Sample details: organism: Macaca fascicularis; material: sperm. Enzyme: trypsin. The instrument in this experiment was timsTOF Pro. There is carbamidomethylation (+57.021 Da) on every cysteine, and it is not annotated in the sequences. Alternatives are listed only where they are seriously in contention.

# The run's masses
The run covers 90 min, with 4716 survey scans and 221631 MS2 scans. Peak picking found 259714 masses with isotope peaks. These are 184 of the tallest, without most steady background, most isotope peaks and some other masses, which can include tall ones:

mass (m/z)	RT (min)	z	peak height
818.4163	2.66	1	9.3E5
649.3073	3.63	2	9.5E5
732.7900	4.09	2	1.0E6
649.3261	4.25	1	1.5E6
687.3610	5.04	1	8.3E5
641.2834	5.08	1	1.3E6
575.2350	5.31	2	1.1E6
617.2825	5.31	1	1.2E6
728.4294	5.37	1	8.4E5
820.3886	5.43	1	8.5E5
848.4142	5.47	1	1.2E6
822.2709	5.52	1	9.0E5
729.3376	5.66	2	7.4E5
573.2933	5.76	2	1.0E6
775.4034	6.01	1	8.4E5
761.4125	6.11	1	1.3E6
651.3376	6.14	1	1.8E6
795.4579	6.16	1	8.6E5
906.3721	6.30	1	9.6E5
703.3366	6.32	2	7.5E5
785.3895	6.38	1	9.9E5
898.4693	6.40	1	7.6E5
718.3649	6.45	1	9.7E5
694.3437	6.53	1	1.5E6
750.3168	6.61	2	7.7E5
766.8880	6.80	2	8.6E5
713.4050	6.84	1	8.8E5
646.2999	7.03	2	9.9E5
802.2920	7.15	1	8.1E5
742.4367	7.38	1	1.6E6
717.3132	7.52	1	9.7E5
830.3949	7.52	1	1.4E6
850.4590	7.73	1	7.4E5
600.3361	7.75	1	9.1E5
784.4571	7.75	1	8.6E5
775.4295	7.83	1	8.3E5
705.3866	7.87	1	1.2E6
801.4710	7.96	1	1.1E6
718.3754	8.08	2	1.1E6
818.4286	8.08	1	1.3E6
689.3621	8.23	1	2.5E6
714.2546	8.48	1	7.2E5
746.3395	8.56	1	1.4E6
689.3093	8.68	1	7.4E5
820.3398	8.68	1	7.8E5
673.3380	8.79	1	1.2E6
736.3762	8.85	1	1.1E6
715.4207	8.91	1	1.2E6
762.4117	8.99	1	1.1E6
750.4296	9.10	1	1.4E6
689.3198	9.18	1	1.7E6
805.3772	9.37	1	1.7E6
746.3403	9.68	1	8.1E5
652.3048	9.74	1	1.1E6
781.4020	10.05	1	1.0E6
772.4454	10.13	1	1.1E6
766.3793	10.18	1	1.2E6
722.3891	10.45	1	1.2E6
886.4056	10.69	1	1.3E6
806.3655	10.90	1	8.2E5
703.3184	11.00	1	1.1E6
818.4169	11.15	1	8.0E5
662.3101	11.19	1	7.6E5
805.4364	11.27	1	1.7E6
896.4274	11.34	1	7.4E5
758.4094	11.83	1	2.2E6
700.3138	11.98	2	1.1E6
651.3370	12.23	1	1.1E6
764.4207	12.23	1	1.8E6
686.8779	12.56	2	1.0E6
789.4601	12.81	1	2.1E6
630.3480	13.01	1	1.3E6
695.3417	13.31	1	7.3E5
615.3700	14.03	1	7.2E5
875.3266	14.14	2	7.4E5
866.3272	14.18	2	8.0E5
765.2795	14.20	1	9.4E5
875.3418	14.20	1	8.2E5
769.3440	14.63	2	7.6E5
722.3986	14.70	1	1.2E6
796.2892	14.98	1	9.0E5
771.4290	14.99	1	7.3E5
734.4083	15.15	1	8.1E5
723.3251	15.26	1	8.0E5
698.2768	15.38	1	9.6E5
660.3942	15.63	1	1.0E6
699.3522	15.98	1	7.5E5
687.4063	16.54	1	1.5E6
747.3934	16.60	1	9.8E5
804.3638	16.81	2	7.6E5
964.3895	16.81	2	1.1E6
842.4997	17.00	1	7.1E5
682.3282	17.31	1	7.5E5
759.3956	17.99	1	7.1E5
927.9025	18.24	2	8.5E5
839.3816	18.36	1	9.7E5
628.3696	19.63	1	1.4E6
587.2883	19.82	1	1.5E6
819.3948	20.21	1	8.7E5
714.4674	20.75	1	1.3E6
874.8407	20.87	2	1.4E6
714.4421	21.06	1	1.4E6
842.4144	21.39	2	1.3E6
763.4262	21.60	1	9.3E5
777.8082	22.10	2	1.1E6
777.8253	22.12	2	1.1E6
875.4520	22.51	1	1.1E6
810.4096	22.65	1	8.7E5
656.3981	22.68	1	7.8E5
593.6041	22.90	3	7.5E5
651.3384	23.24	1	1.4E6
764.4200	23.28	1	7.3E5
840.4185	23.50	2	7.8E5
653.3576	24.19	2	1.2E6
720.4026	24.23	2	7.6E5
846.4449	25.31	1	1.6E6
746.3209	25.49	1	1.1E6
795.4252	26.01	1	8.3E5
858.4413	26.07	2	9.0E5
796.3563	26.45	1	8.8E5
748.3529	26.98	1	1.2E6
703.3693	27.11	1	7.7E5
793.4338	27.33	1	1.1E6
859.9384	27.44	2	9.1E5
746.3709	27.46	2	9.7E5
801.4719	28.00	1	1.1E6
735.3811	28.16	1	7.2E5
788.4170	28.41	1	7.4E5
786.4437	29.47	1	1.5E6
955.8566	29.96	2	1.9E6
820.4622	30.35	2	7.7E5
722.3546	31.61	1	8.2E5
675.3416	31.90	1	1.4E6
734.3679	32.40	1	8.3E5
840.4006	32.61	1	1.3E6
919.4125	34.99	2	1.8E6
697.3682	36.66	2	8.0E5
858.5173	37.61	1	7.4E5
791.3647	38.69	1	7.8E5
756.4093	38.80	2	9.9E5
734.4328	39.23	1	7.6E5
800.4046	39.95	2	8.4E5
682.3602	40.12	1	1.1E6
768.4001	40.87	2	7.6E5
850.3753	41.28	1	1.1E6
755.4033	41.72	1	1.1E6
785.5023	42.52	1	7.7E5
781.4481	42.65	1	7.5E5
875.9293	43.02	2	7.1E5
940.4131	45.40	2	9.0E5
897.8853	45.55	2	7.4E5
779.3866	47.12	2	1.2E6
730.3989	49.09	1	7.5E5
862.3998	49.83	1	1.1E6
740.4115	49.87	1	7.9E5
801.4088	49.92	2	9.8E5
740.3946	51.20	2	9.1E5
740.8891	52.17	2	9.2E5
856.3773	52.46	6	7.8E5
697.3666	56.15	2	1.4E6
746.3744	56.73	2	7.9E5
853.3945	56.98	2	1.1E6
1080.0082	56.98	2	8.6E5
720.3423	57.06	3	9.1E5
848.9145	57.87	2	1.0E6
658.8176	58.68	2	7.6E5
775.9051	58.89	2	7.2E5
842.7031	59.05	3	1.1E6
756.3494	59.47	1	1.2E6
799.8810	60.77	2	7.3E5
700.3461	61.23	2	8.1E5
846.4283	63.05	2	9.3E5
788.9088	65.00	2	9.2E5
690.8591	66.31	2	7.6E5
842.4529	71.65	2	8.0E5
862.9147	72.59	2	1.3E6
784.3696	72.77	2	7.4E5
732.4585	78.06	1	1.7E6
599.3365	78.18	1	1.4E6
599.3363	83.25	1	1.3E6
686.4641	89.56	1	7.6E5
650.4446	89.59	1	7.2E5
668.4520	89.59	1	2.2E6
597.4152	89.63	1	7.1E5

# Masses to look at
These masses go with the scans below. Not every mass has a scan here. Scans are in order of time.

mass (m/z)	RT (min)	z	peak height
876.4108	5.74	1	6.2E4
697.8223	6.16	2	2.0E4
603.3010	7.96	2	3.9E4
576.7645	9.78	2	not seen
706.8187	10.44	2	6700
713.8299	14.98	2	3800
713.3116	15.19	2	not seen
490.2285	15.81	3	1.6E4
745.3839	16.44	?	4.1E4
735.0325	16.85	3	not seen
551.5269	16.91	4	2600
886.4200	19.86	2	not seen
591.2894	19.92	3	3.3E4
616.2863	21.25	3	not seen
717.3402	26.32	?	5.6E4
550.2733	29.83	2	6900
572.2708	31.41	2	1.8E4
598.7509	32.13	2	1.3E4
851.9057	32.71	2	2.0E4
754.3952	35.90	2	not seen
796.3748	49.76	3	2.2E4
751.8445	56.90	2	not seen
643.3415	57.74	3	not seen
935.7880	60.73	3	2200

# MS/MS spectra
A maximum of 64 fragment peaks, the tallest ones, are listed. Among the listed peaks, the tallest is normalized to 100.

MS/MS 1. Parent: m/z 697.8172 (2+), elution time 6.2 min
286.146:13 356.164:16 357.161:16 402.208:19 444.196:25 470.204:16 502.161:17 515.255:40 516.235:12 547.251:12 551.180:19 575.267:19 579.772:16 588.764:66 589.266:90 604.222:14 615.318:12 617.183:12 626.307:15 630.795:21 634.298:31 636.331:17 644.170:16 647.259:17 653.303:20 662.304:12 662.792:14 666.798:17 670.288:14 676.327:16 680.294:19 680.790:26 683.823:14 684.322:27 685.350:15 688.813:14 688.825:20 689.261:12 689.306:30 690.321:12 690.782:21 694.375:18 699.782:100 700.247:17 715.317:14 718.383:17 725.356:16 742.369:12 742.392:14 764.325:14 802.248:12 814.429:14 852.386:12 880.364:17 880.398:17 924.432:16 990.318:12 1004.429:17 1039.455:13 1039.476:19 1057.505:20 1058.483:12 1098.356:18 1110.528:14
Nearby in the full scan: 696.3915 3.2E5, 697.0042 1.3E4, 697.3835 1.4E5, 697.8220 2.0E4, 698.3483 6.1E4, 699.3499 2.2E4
Potential peptides: {"AFHNEAQ[Ammonia-loss]VNPER": "35%"}
Peak labels:
589.266 → y10++ iso1
588.764 → y10++
515.255 → y4
689.306 → p-NH3++
688.825 → p-H2O++
653.303 → y11-H2O++
1039.476 → y9
880.398 → b8
725.356 → y6
579.772 → y10-H2O++
670.288 → b6
286.146 → y2-H2O
662.304 → y11++

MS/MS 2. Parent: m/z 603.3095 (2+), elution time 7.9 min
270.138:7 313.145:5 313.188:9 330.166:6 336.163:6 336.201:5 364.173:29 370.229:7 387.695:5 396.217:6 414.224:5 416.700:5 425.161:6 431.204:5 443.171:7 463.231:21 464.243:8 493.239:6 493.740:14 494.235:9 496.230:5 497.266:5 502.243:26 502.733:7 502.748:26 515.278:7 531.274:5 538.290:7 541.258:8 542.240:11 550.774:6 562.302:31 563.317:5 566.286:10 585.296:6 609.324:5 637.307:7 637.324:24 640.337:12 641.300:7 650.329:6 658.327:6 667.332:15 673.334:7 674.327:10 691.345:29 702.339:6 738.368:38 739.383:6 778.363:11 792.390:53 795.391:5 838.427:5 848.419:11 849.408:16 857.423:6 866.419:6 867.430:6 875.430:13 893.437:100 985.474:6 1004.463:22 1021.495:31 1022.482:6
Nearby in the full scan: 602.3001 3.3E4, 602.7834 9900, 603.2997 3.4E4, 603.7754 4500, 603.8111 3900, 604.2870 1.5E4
Potential peptides: {"ALQTTEVVHAH": "99%"}
Peak labels:
893.437 → y8
792.390 → y7
562.302 → y5
1021.495 → y9
691.345 → y6
364.173 → y3
502.748 → y9-H2O++ iso1
502.243 → y9-H2O++
1004.463 → y9-NH3
463.231 → y4
875.430 → y8-H2O
313.188 → b3
673.334 → y6-H2O
515.278 → b5
502.733 → y9-NH3++
396.217 → b4-H2O
497.266 → b5-H2O
336.201 → int. VVH
387.695 → y7-H2O++

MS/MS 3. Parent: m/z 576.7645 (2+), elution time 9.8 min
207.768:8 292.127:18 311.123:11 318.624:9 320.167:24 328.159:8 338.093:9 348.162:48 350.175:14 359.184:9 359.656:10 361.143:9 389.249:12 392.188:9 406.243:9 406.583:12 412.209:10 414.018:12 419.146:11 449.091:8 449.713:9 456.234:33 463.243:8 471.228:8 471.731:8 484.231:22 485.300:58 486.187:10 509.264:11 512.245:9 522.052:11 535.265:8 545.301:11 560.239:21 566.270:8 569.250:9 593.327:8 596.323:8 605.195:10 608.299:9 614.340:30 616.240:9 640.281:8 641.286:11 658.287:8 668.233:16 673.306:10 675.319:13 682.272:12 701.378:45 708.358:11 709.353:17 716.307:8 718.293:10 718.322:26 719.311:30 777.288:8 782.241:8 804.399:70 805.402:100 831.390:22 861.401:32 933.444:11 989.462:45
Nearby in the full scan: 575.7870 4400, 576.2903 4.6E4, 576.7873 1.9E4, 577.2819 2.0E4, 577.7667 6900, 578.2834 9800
Potential peptides: {"YGACSEPLAGK": "99%"}
Peak labels:
485.300 → y5
989.462 → y10
701.378 → y7
861.401 → y8
614.340 → y6
292.127 → b3
668.233 → b6
596.323 → y6-H2O

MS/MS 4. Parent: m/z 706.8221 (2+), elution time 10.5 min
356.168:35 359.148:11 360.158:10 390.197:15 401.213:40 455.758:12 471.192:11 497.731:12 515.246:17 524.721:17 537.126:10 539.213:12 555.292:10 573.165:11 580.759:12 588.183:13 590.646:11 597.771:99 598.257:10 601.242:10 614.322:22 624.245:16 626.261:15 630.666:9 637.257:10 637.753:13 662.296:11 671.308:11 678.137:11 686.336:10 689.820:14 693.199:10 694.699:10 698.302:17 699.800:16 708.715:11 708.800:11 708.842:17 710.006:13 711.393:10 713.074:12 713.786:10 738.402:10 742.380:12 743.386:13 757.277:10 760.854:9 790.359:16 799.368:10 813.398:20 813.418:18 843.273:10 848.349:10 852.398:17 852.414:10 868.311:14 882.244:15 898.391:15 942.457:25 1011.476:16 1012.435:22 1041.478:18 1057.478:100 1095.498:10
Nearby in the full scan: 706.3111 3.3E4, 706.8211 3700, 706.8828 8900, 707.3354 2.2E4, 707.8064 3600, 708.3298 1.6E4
Potential peptides: {"AFHN[Deamidated]EAQVNPER": "99%"}
Peak labels:
1057.478 → y9
597.771 → y10++
401.213 → y3
356.168 → b3
942.457 → y8
1012.435 → b9
614.322 → y5
813.418 → y7
515.246 → y4
698.302 → p-NH3++
898.391 → b8
497.731 → b9-H2O++
742.380 → y6
671.308 → y11++
662.296 → y11-H2O++
471.192 → b4

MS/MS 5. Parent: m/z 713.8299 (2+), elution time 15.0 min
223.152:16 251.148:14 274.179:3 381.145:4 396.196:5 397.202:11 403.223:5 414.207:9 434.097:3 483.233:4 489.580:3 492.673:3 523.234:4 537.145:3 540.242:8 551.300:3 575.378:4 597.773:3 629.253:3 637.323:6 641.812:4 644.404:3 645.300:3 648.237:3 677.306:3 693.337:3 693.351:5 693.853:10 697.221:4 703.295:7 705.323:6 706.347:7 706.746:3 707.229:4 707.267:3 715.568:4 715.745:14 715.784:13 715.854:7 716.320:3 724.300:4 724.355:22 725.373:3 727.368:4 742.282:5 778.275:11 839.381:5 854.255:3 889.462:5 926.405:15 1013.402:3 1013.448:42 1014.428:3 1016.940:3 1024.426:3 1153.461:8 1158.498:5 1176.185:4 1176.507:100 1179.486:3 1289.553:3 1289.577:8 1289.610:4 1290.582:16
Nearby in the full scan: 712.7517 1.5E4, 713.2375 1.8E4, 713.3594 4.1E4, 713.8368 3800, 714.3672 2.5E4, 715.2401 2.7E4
Potential peptides: {"HIYSSDSSFEVR": "99%"}
Peak labels:
1176.507 → y10
1013.448 → y9
724.355 → y6
223.152 → a2
926.405 → y8
251.148 → b2
414.207 → b3
1153.461 → b10
706.347 → y6-H2O
703.295 → b6
705.323 → p-NH3++
637.323 → y5
396.196 → b3-H2O
1158.498 → y10-H2O
839.381 → y7
403.223 → y3
1289.610 → y11
483.233 → b4-H2O
274.179 → y2
645.300 → y11++
1024.426 → b9

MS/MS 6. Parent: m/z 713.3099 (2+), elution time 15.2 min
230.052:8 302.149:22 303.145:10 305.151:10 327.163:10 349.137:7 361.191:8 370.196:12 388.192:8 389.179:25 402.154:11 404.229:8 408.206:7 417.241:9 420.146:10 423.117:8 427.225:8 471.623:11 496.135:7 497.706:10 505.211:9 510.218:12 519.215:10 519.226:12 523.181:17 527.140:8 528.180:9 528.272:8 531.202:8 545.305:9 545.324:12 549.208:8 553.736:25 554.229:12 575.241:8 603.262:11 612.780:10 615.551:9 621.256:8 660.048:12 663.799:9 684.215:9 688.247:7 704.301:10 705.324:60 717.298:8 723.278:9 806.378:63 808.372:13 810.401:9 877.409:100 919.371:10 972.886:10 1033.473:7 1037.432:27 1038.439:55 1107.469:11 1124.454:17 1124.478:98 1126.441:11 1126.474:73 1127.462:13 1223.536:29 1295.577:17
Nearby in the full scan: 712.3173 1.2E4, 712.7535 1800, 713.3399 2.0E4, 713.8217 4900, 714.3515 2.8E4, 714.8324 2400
Potential peptides: {"MAVSCATCQEIR": "99%"}
Peak labels:
877.409 → y7
1124.478 → y9
806.378 → y6
705.324 → y5
1223.536 → y10
1037.432 → y8
389.179 → b4
553.736 → y9-H2O++
302.149 → b3
519.226 → y8++
554.229 → y9-NH3++
510.218 → y8-H2O++
603.262 → y10-H2O++
704.301 → p-H2O++
417.241 → y3
545.305 → y4
549.208 → b5
531.202 → b5-H2O
528.272 → y4-NH3

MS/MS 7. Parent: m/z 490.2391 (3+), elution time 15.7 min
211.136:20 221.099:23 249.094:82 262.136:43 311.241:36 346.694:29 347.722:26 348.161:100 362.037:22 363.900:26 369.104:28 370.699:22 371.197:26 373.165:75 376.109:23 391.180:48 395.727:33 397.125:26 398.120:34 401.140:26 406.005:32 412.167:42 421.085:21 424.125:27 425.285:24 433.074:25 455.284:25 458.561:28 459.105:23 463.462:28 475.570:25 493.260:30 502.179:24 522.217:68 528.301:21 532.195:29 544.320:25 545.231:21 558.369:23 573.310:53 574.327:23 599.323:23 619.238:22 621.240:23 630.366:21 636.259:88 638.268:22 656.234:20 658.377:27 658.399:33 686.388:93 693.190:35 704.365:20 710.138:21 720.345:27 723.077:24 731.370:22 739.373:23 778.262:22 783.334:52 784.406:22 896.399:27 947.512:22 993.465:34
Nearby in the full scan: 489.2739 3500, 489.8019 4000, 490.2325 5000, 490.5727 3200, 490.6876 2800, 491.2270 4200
Potential peptides: {"[Glu->pyro-Glu]-EHVKPLFNMEDK": "65%"}
Peak labels:
348.161 → b3
686.388 → b6
636.259 → y5
249.094 → b2
373.165 → y3-H2O
522.217 → y4
573.310 → b5
783.334 → y6
391.180 → y3
262.136 → y2
993.465 → y8
658.399 → a6
896.399 → y7
221.099 → a2
619.238 → y5-NH3
947.512 → b8

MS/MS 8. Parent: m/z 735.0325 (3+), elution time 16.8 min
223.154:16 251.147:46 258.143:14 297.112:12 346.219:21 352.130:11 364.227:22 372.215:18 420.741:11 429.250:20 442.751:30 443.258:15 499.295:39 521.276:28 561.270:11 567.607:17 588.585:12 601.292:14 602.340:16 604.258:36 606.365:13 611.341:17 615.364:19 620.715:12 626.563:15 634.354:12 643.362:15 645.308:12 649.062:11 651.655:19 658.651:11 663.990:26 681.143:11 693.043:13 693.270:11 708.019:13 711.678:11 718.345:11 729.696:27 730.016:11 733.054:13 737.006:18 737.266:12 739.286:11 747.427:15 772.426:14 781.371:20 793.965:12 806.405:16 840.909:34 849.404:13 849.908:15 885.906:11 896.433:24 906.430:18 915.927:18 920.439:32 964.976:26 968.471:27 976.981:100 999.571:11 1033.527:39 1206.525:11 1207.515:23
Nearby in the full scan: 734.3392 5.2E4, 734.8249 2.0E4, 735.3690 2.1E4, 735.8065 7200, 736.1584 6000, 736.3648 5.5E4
Potential peptides: {"HILAAHQIIHSCTESMVQK": "99%"}
Peak labels:
976.981 → y17++
251.147 → b2
499.295 → b9++
1033.527 → y18++
840.909 → b15-H2O++
920.439 → y16++
442.751 → b8++
968.471 → y17-NH3++
964.976 → b17++
364.227 → b3
346.219 → b3-H2O
651.655 → y17+++
615.364 → a6
906.430 → b16-H2O++
611.341 → b11++
602.340 → b11-H2O++
806.405 → b14++
223.154 → a2
643.362 → b6
849.908 → b15++
258.143 → y2-NH3
849.404 → y14++
1206.525 → y10

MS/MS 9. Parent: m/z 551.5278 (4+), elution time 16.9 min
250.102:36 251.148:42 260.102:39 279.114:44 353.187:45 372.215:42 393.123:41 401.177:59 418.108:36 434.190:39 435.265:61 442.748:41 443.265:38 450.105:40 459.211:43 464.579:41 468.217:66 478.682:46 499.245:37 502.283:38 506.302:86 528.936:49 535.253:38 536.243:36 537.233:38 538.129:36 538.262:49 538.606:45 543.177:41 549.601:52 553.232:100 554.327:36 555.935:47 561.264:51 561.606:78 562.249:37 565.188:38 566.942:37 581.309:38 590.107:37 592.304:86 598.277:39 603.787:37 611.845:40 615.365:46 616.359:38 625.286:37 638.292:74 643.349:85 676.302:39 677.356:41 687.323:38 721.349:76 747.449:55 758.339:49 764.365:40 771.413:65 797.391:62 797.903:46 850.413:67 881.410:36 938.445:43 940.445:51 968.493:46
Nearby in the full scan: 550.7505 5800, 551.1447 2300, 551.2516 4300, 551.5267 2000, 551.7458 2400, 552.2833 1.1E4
Potential peptides: {"HILAAHQIIHSCTESMVQK": "90%"}
Peak labels:
506.302 → b5
592.304 → y5
721.349 → y6
771.413 → b7
797.391 → b14-H2O++
435.265 → b4
251.148 → b2
442.748 → b8++
566.942 → b15+++

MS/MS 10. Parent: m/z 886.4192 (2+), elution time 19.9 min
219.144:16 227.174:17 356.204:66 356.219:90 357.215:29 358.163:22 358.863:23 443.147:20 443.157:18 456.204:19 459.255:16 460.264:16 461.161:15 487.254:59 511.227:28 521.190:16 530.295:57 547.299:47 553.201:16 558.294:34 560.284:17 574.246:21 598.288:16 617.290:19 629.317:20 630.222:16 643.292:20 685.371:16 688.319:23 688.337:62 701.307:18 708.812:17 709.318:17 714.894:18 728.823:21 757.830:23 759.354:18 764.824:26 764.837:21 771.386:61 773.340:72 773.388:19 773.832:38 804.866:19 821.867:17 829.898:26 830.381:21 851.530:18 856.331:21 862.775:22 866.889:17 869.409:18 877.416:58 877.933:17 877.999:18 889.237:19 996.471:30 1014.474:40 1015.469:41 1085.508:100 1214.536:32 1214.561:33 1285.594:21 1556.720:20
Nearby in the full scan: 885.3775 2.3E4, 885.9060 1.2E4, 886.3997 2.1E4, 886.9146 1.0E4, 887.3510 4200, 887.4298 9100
Potential peptides: {"LLEMAEAQDSHTEVAK": "99%"}
Peak labels:
1085.508 → y10
356.219 → b3
773.340 → y14++
771.386 → y7
487.254 → b4
877.416 → p-H2O++
530.295 → a5
547.299 → y5
1015.469 → y9 iso1
1014.474 → y9
558.294 → b5
1214.561 → y11
996.471 → y9-H2O
829.898 → y15++
764.837 → y14-NH3++
1285.594 → y12
643.292 → y12++
804.866 → b15-NH3++
869.409 → b8-NH3
227.174 → b2
877.933 → p-NH3++
708.812 → y13++
709.318 → y13++ iso1

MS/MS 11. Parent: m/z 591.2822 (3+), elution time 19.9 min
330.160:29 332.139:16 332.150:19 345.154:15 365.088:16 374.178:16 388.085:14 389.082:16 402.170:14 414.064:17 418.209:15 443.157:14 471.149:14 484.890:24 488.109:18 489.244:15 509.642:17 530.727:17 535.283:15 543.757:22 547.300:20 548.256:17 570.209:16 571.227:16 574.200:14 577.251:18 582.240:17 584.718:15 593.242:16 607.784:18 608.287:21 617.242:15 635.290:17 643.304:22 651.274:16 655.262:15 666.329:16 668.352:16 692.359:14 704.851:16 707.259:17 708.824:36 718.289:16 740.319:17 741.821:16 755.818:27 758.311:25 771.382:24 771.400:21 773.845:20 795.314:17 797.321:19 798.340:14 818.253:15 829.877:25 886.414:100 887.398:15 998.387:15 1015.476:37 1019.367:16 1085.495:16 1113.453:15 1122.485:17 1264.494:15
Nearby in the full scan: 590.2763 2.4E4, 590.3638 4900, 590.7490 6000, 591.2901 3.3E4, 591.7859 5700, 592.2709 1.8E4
Same neutral mass as scan 10, at another charge and at about the same time. Recurring here: that scan's y5, y7, y12++ and y13++.
Potential peptides: {"LLEMAEAQDSHTEVAK": "90%"}
Peak labels:
886.414 → y8
708.824 → y13++
829.877 → y15++
643.304 → y12++
771.400 → y7
608.287 → y11++ iso1
547.300 → y5
607.784 → y11++

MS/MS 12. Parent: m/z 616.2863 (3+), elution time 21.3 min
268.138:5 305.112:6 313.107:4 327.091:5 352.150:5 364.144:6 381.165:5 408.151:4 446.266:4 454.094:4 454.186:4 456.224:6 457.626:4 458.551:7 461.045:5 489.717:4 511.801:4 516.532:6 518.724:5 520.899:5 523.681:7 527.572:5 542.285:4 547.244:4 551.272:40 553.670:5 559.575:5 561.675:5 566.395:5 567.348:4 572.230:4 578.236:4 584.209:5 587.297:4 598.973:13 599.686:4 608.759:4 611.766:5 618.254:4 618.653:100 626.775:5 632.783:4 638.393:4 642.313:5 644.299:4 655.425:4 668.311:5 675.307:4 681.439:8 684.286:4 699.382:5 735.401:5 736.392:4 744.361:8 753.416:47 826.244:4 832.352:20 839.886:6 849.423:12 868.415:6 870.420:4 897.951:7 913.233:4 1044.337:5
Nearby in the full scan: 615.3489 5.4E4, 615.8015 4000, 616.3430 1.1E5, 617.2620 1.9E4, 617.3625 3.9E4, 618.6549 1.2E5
Potential peptides: {"LGVHSTSCHGWIIGEHG": "40%"}
Peak labels:
744.361 → b14-H2O++
868.415 → y8
626.775 → y11++
611.766 → b11++
668.311 → b12++

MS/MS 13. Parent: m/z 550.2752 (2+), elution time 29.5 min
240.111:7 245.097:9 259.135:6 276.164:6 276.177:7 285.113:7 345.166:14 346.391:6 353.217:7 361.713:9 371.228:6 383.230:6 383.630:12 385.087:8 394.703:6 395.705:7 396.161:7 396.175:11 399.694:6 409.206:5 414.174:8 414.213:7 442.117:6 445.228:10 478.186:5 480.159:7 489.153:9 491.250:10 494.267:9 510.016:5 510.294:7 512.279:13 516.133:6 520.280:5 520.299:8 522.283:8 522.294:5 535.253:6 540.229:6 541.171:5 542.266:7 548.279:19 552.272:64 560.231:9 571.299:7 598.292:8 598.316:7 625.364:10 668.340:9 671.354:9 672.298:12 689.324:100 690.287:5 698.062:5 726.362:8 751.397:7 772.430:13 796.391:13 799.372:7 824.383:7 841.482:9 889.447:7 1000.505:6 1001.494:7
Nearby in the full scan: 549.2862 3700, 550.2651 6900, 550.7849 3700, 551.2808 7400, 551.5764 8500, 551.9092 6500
Potential peptides: {"[Gln->pyro-Glu]-QSLVHFETR": "90%"}
Peak labels:
689.324 → y5
552.272 → y4
548.279 → b5
345.166 → y5++
796.391 → a7
672.298 → y5-NH3
414.174 → int. HFE
824.383 → b7
396.161 → int. HFE-H2O
394.703 → y6++
276.164 → y2
259.135 → y2-NH3
535.253 → y4-NH3
520.280 → a5

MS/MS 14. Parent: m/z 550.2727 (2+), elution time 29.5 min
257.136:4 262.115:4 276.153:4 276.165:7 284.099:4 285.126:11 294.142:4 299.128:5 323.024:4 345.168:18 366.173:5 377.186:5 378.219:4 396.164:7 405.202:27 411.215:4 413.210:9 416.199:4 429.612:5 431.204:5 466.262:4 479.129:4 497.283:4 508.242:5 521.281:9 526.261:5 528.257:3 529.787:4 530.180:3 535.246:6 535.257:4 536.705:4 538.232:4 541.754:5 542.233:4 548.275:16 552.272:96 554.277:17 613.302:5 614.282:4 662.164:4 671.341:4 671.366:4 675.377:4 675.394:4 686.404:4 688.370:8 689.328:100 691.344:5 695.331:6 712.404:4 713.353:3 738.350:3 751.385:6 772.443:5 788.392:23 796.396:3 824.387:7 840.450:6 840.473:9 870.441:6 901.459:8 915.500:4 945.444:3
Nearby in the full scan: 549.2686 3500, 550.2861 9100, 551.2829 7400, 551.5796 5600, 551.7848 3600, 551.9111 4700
Same precursor as scan 13 and at about the same time. Shared peaks include scan 13's b5, b7, y2, y4, y5 and y5++.
Potential peptides: {"[Gln->pyro-Glu]-QSLVHFETR": "99%"}
Peak labels:
689.328 → y5
552.272 → y4
405.202 → y3
788.392 → y6
345.168 → y5++
548.275 → b5
824.387 → b7
276.165 → y2
695.331 → b6
535.246 → y4-NH3
541.754 → p-NH3++
497.283 → int. LVHF
411.215 → b4
294.142 → b3-H2O

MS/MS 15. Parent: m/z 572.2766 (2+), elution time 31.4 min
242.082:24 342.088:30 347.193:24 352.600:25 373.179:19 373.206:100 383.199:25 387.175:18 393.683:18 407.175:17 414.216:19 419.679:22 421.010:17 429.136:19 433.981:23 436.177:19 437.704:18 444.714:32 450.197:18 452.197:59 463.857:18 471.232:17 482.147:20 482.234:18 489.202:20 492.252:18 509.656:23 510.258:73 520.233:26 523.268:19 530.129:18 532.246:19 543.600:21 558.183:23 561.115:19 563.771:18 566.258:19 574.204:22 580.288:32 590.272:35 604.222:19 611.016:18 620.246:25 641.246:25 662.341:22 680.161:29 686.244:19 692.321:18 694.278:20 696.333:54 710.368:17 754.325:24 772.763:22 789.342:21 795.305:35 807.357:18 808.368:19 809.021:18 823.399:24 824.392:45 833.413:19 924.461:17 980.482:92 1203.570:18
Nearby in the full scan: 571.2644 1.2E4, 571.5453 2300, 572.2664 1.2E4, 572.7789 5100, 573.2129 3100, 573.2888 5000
Potential peptides: {"YGVQWHPEK": "99%"}
Peak labels:
373.206 → y3
980.482 → y8
510.258 → y4
452.197 → int. QWH
696.333 → y5
824.392 → y6
754.325 → b6-NH3
482.234 → y8-NH3++
807.357 → y6-NH3
492.252 → y4-H2O

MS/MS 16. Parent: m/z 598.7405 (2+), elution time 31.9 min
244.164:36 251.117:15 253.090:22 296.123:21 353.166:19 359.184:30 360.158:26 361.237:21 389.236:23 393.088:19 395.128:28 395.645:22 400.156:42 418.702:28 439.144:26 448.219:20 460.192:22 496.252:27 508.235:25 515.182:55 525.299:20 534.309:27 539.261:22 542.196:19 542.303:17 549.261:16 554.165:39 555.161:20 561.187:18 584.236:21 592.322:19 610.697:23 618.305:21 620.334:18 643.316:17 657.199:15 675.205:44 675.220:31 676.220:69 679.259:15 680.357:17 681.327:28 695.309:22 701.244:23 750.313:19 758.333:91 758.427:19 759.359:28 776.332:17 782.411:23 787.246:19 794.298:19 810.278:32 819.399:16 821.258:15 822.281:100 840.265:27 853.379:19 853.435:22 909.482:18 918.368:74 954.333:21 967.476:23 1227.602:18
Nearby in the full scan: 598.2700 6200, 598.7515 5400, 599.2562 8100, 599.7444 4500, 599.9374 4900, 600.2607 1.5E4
Potential peptides: {"MFCDFHDPK": "98%"}
Peak labels:
758.333 → y6
918.368 → y7
515.182 → int. DFHD
400.156 → int. DFH
554.165 → b4
244.164 → y2
359.184 → y3
496.252 → y4
439.144 → b3
701.244 → b5
643.316 → y5
251.117 → a2

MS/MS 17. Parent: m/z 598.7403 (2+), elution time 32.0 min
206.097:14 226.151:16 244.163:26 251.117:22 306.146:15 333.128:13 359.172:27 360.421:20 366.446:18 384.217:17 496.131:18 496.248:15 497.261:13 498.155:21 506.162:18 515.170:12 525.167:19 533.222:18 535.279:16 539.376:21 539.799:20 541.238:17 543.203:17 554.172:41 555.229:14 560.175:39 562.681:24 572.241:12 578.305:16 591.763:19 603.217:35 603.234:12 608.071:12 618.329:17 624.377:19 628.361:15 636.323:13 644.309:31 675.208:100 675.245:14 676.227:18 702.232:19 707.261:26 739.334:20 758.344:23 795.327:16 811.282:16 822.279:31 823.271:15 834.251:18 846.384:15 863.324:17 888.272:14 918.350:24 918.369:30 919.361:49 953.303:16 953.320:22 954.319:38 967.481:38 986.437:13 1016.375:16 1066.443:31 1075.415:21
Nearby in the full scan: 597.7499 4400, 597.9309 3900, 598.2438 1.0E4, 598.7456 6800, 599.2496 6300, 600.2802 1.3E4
The same precursor as scan 16 and at about the same time. Recurring here: that scan's b4, y2, y4, y6 and y7.
Potential peptides: {"MFCDFHDPK": "85%"}
Peak labels:
554.172 → b4
918.369 → y7
244.163 → y2
758.344 → y6
251.117 → a2
953.320 → b7
533.222 → y8++
226.151 → y2-H2O
496.248 → y4

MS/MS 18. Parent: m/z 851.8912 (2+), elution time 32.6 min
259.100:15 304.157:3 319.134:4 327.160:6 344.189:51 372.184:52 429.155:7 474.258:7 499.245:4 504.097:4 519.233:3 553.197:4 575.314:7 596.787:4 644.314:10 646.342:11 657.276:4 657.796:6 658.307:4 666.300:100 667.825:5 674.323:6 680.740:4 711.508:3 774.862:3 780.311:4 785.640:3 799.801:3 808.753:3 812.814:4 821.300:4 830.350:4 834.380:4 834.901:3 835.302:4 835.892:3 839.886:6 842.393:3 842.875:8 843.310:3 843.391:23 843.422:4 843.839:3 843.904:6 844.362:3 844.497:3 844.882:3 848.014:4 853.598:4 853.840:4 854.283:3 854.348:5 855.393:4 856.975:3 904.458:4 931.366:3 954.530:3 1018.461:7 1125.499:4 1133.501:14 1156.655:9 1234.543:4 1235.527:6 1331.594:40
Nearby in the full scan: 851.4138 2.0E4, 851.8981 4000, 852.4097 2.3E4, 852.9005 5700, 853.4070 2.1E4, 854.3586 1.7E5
Potential peptides: {"SGGGIPTDDEQATGLER": "99%"}
Peak labels:
666.300 → y12++
372.184 → b5
344.189 → a5
1331.594 → y12
843.391 → p-NH3++
259.100 → b4
1133.501 → y10
646.342 → y6
842.875 → p-H2O++
429.155 → int. PTDD
575.314 → y5
1018.461 → y9
474.258 → y4
657.796 → y12-NH3++
1234.543 → y11
304.157 → y2

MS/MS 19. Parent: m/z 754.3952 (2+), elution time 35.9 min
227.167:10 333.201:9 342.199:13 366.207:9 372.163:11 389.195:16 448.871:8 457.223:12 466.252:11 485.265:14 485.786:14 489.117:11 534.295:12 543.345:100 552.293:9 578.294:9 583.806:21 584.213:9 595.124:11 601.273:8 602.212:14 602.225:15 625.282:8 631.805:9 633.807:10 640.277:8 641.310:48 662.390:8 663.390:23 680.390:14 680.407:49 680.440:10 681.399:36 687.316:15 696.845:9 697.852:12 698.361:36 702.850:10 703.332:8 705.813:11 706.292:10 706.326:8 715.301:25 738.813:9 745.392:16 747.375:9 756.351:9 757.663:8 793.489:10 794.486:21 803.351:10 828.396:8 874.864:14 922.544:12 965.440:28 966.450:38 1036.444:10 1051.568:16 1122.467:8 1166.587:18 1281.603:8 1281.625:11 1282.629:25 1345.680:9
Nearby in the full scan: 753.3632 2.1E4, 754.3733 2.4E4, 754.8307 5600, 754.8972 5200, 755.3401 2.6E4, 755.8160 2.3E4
Potential peptides: {"LLDDEEIHPLSVK": "99%"}
Peak labels:
543.345 → y5
680.407 → y6
641.310 → y11++
965.440 → b8
715.301 → b6
663.390 → y6-NH3
583.806 → y10++
1166.587 → y10
745.392 → p-H2O++
1051.568 → y9
687.316 → a6
342.199 → b3
697.852 → y12++
457.223 → b4
922.544 → y8
1281.625 → y11
793.489 → y7
631.805 → b11++
662.390 → y6-H2O
828.396 → b7

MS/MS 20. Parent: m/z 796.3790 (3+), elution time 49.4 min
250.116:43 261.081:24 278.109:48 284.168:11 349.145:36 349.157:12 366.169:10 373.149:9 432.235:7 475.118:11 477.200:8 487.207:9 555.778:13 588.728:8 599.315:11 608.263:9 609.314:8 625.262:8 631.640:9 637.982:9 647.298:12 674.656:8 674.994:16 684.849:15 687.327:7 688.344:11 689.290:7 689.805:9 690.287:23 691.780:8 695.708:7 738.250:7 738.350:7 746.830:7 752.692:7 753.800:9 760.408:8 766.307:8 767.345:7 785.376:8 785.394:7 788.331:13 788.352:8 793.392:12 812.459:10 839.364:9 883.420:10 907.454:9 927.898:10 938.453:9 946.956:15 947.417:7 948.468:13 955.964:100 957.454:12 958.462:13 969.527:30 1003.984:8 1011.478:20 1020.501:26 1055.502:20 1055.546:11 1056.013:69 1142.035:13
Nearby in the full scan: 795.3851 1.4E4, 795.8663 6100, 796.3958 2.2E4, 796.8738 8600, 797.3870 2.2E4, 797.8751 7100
Potential peptides: {"NYAQPEVLCHTFDTLSNLHK": "90%"}
Peak labels:
955.964 → y16++
278.109 → b2
250.116 → a2
349.145 → b3
261.081 → b2-NH3
1055.502 → y18++
1011.478 → y17-NH3++
946.956 → y16-H2O++
793.392 → y13++
284.168 → y2
812.459 → y7
907.454 → y15++
477.200 → b4
788.352 → b13++

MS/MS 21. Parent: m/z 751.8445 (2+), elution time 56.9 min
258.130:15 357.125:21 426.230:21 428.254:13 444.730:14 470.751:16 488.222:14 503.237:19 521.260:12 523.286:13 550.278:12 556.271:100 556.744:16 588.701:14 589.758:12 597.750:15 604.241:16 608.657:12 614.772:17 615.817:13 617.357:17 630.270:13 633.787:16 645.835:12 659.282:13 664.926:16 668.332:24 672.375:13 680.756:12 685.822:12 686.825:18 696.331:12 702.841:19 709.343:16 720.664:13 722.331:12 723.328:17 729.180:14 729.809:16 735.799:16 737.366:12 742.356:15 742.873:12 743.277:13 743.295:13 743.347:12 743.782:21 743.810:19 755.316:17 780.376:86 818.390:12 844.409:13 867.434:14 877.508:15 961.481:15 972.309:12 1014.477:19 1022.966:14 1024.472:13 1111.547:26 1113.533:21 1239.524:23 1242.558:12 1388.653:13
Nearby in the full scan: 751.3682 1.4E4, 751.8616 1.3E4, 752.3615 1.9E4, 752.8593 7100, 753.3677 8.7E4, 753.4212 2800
Potential peptides: {"MPYPPHPPCPPGR": "50%"}
Peak labels:
556.271 → y10++
780.376 → y7
1111.547 → y10
1014.477 → y9
723.328 → b6
743.347 → p-NH3++

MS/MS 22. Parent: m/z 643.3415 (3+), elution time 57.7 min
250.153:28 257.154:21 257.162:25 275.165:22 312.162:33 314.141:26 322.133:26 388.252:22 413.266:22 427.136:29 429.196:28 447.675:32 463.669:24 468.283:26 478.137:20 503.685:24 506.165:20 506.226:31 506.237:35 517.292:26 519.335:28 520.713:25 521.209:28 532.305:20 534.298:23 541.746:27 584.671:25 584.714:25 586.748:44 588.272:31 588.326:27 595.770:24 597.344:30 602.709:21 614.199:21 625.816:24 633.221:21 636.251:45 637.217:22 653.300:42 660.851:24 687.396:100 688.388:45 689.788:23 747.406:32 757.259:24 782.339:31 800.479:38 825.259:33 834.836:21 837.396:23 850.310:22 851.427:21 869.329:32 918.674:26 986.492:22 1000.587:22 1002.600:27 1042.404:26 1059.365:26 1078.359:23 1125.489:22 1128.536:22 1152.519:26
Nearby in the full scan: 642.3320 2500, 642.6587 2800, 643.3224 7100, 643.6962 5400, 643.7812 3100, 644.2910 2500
Potential peptides: {"LLCEHQFTVIVAELQK": "99%"}
Peak labels:
687.396 → y6
653.300 → b5
800.479 → y7
506.237 → b8-H2O++
588.326 → y5
517.292 → y4
388.252 → y3
275.165 → y2
1000.587 → y9
1128.536 → b9
851.427 → y14++

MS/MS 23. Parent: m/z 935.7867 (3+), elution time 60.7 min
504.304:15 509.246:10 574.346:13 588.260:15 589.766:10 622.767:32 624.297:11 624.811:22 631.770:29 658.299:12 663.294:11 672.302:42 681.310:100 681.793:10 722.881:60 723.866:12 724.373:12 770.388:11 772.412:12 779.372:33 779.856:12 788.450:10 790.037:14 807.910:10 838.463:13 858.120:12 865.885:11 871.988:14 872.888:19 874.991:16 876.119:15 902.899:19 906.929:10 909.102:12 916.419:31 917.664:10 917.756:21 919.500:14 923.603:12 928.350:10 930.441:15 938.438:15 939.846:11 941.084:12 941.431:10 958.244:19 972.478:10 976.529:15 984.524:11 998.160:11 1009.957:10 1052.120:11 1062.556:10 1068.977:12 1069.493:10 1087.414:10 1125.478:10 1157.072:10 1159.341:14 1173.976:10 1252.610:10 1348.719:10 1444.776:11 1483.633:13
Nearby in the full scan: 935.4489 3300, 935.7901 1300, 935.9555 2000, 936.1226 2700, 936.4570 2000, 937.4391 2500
Potential peptides: {"HGWVLGEHGDSSVPVWSGMNVAGVSLK": "80%"}
Peak labels:
681.310 → b13++
722.881 → y14++
672.302 → b13-H2O++
779.372 → b7
622.767 → b12-H2O++
631.770 → b12++
624.811 → y12++
588.260 → b11++
574.346 → y6
772.412 → y15++
658.299 → int. PVWSGM
1009.957 → b19++
906.929 → b17-H2O++
1062.556 → y11

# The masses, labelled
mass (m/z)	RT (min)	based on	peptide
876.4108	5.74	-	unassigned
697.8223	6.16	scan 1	AFHNEAQ[Ammonia-loss]VNPER (only a guess)
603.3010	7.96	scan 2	ALQTTEVVHAH
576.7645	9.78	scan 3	YGACSEPLAGK
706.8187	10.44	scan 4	AFHN[Deamidated]EAQVNPER
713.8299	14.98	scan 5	HIYSSDSSFEVR
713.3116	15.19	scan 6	MAVSCATCQEIR
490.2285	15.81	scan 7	[Glu->pyro-Glu]-EHVKPLFNMEDK (uncertain)
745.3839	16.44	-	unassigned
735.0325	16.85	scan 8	HILAAHQIIHSCTESMVQK
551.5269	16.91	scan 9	HILAAHQIIHSCTESMVQK
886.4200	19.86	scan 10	LLEMAEAQDSHTEVAK
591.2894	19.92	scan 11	LLEMAEAQDSHTEVAK
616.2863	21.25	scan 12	LGVHSTSCHGWIIGEHG (only a guess)
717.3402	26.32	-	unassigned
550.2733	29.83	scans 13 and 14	[Gln->pyro-Glu]-QSLVHFETR
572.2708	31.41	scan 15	YGVQWHPEK
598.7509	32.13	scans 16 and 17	MFCDFHDPK
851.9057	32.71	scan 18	SGGGIPTDDEQATGLER
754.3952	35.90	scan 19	LLDDEEIHPLSVK
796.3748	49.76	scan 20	NYAQPEVLCHTFDTLSNLHK
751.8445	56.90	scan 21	MPYPPHPPCPPGR (uncertain)
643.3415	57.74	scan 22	LLCEHQFTVIVAELQK
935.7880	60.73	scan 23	HGWVLGEHGDSSVPVWSGMNVAGVSLK (uncertain)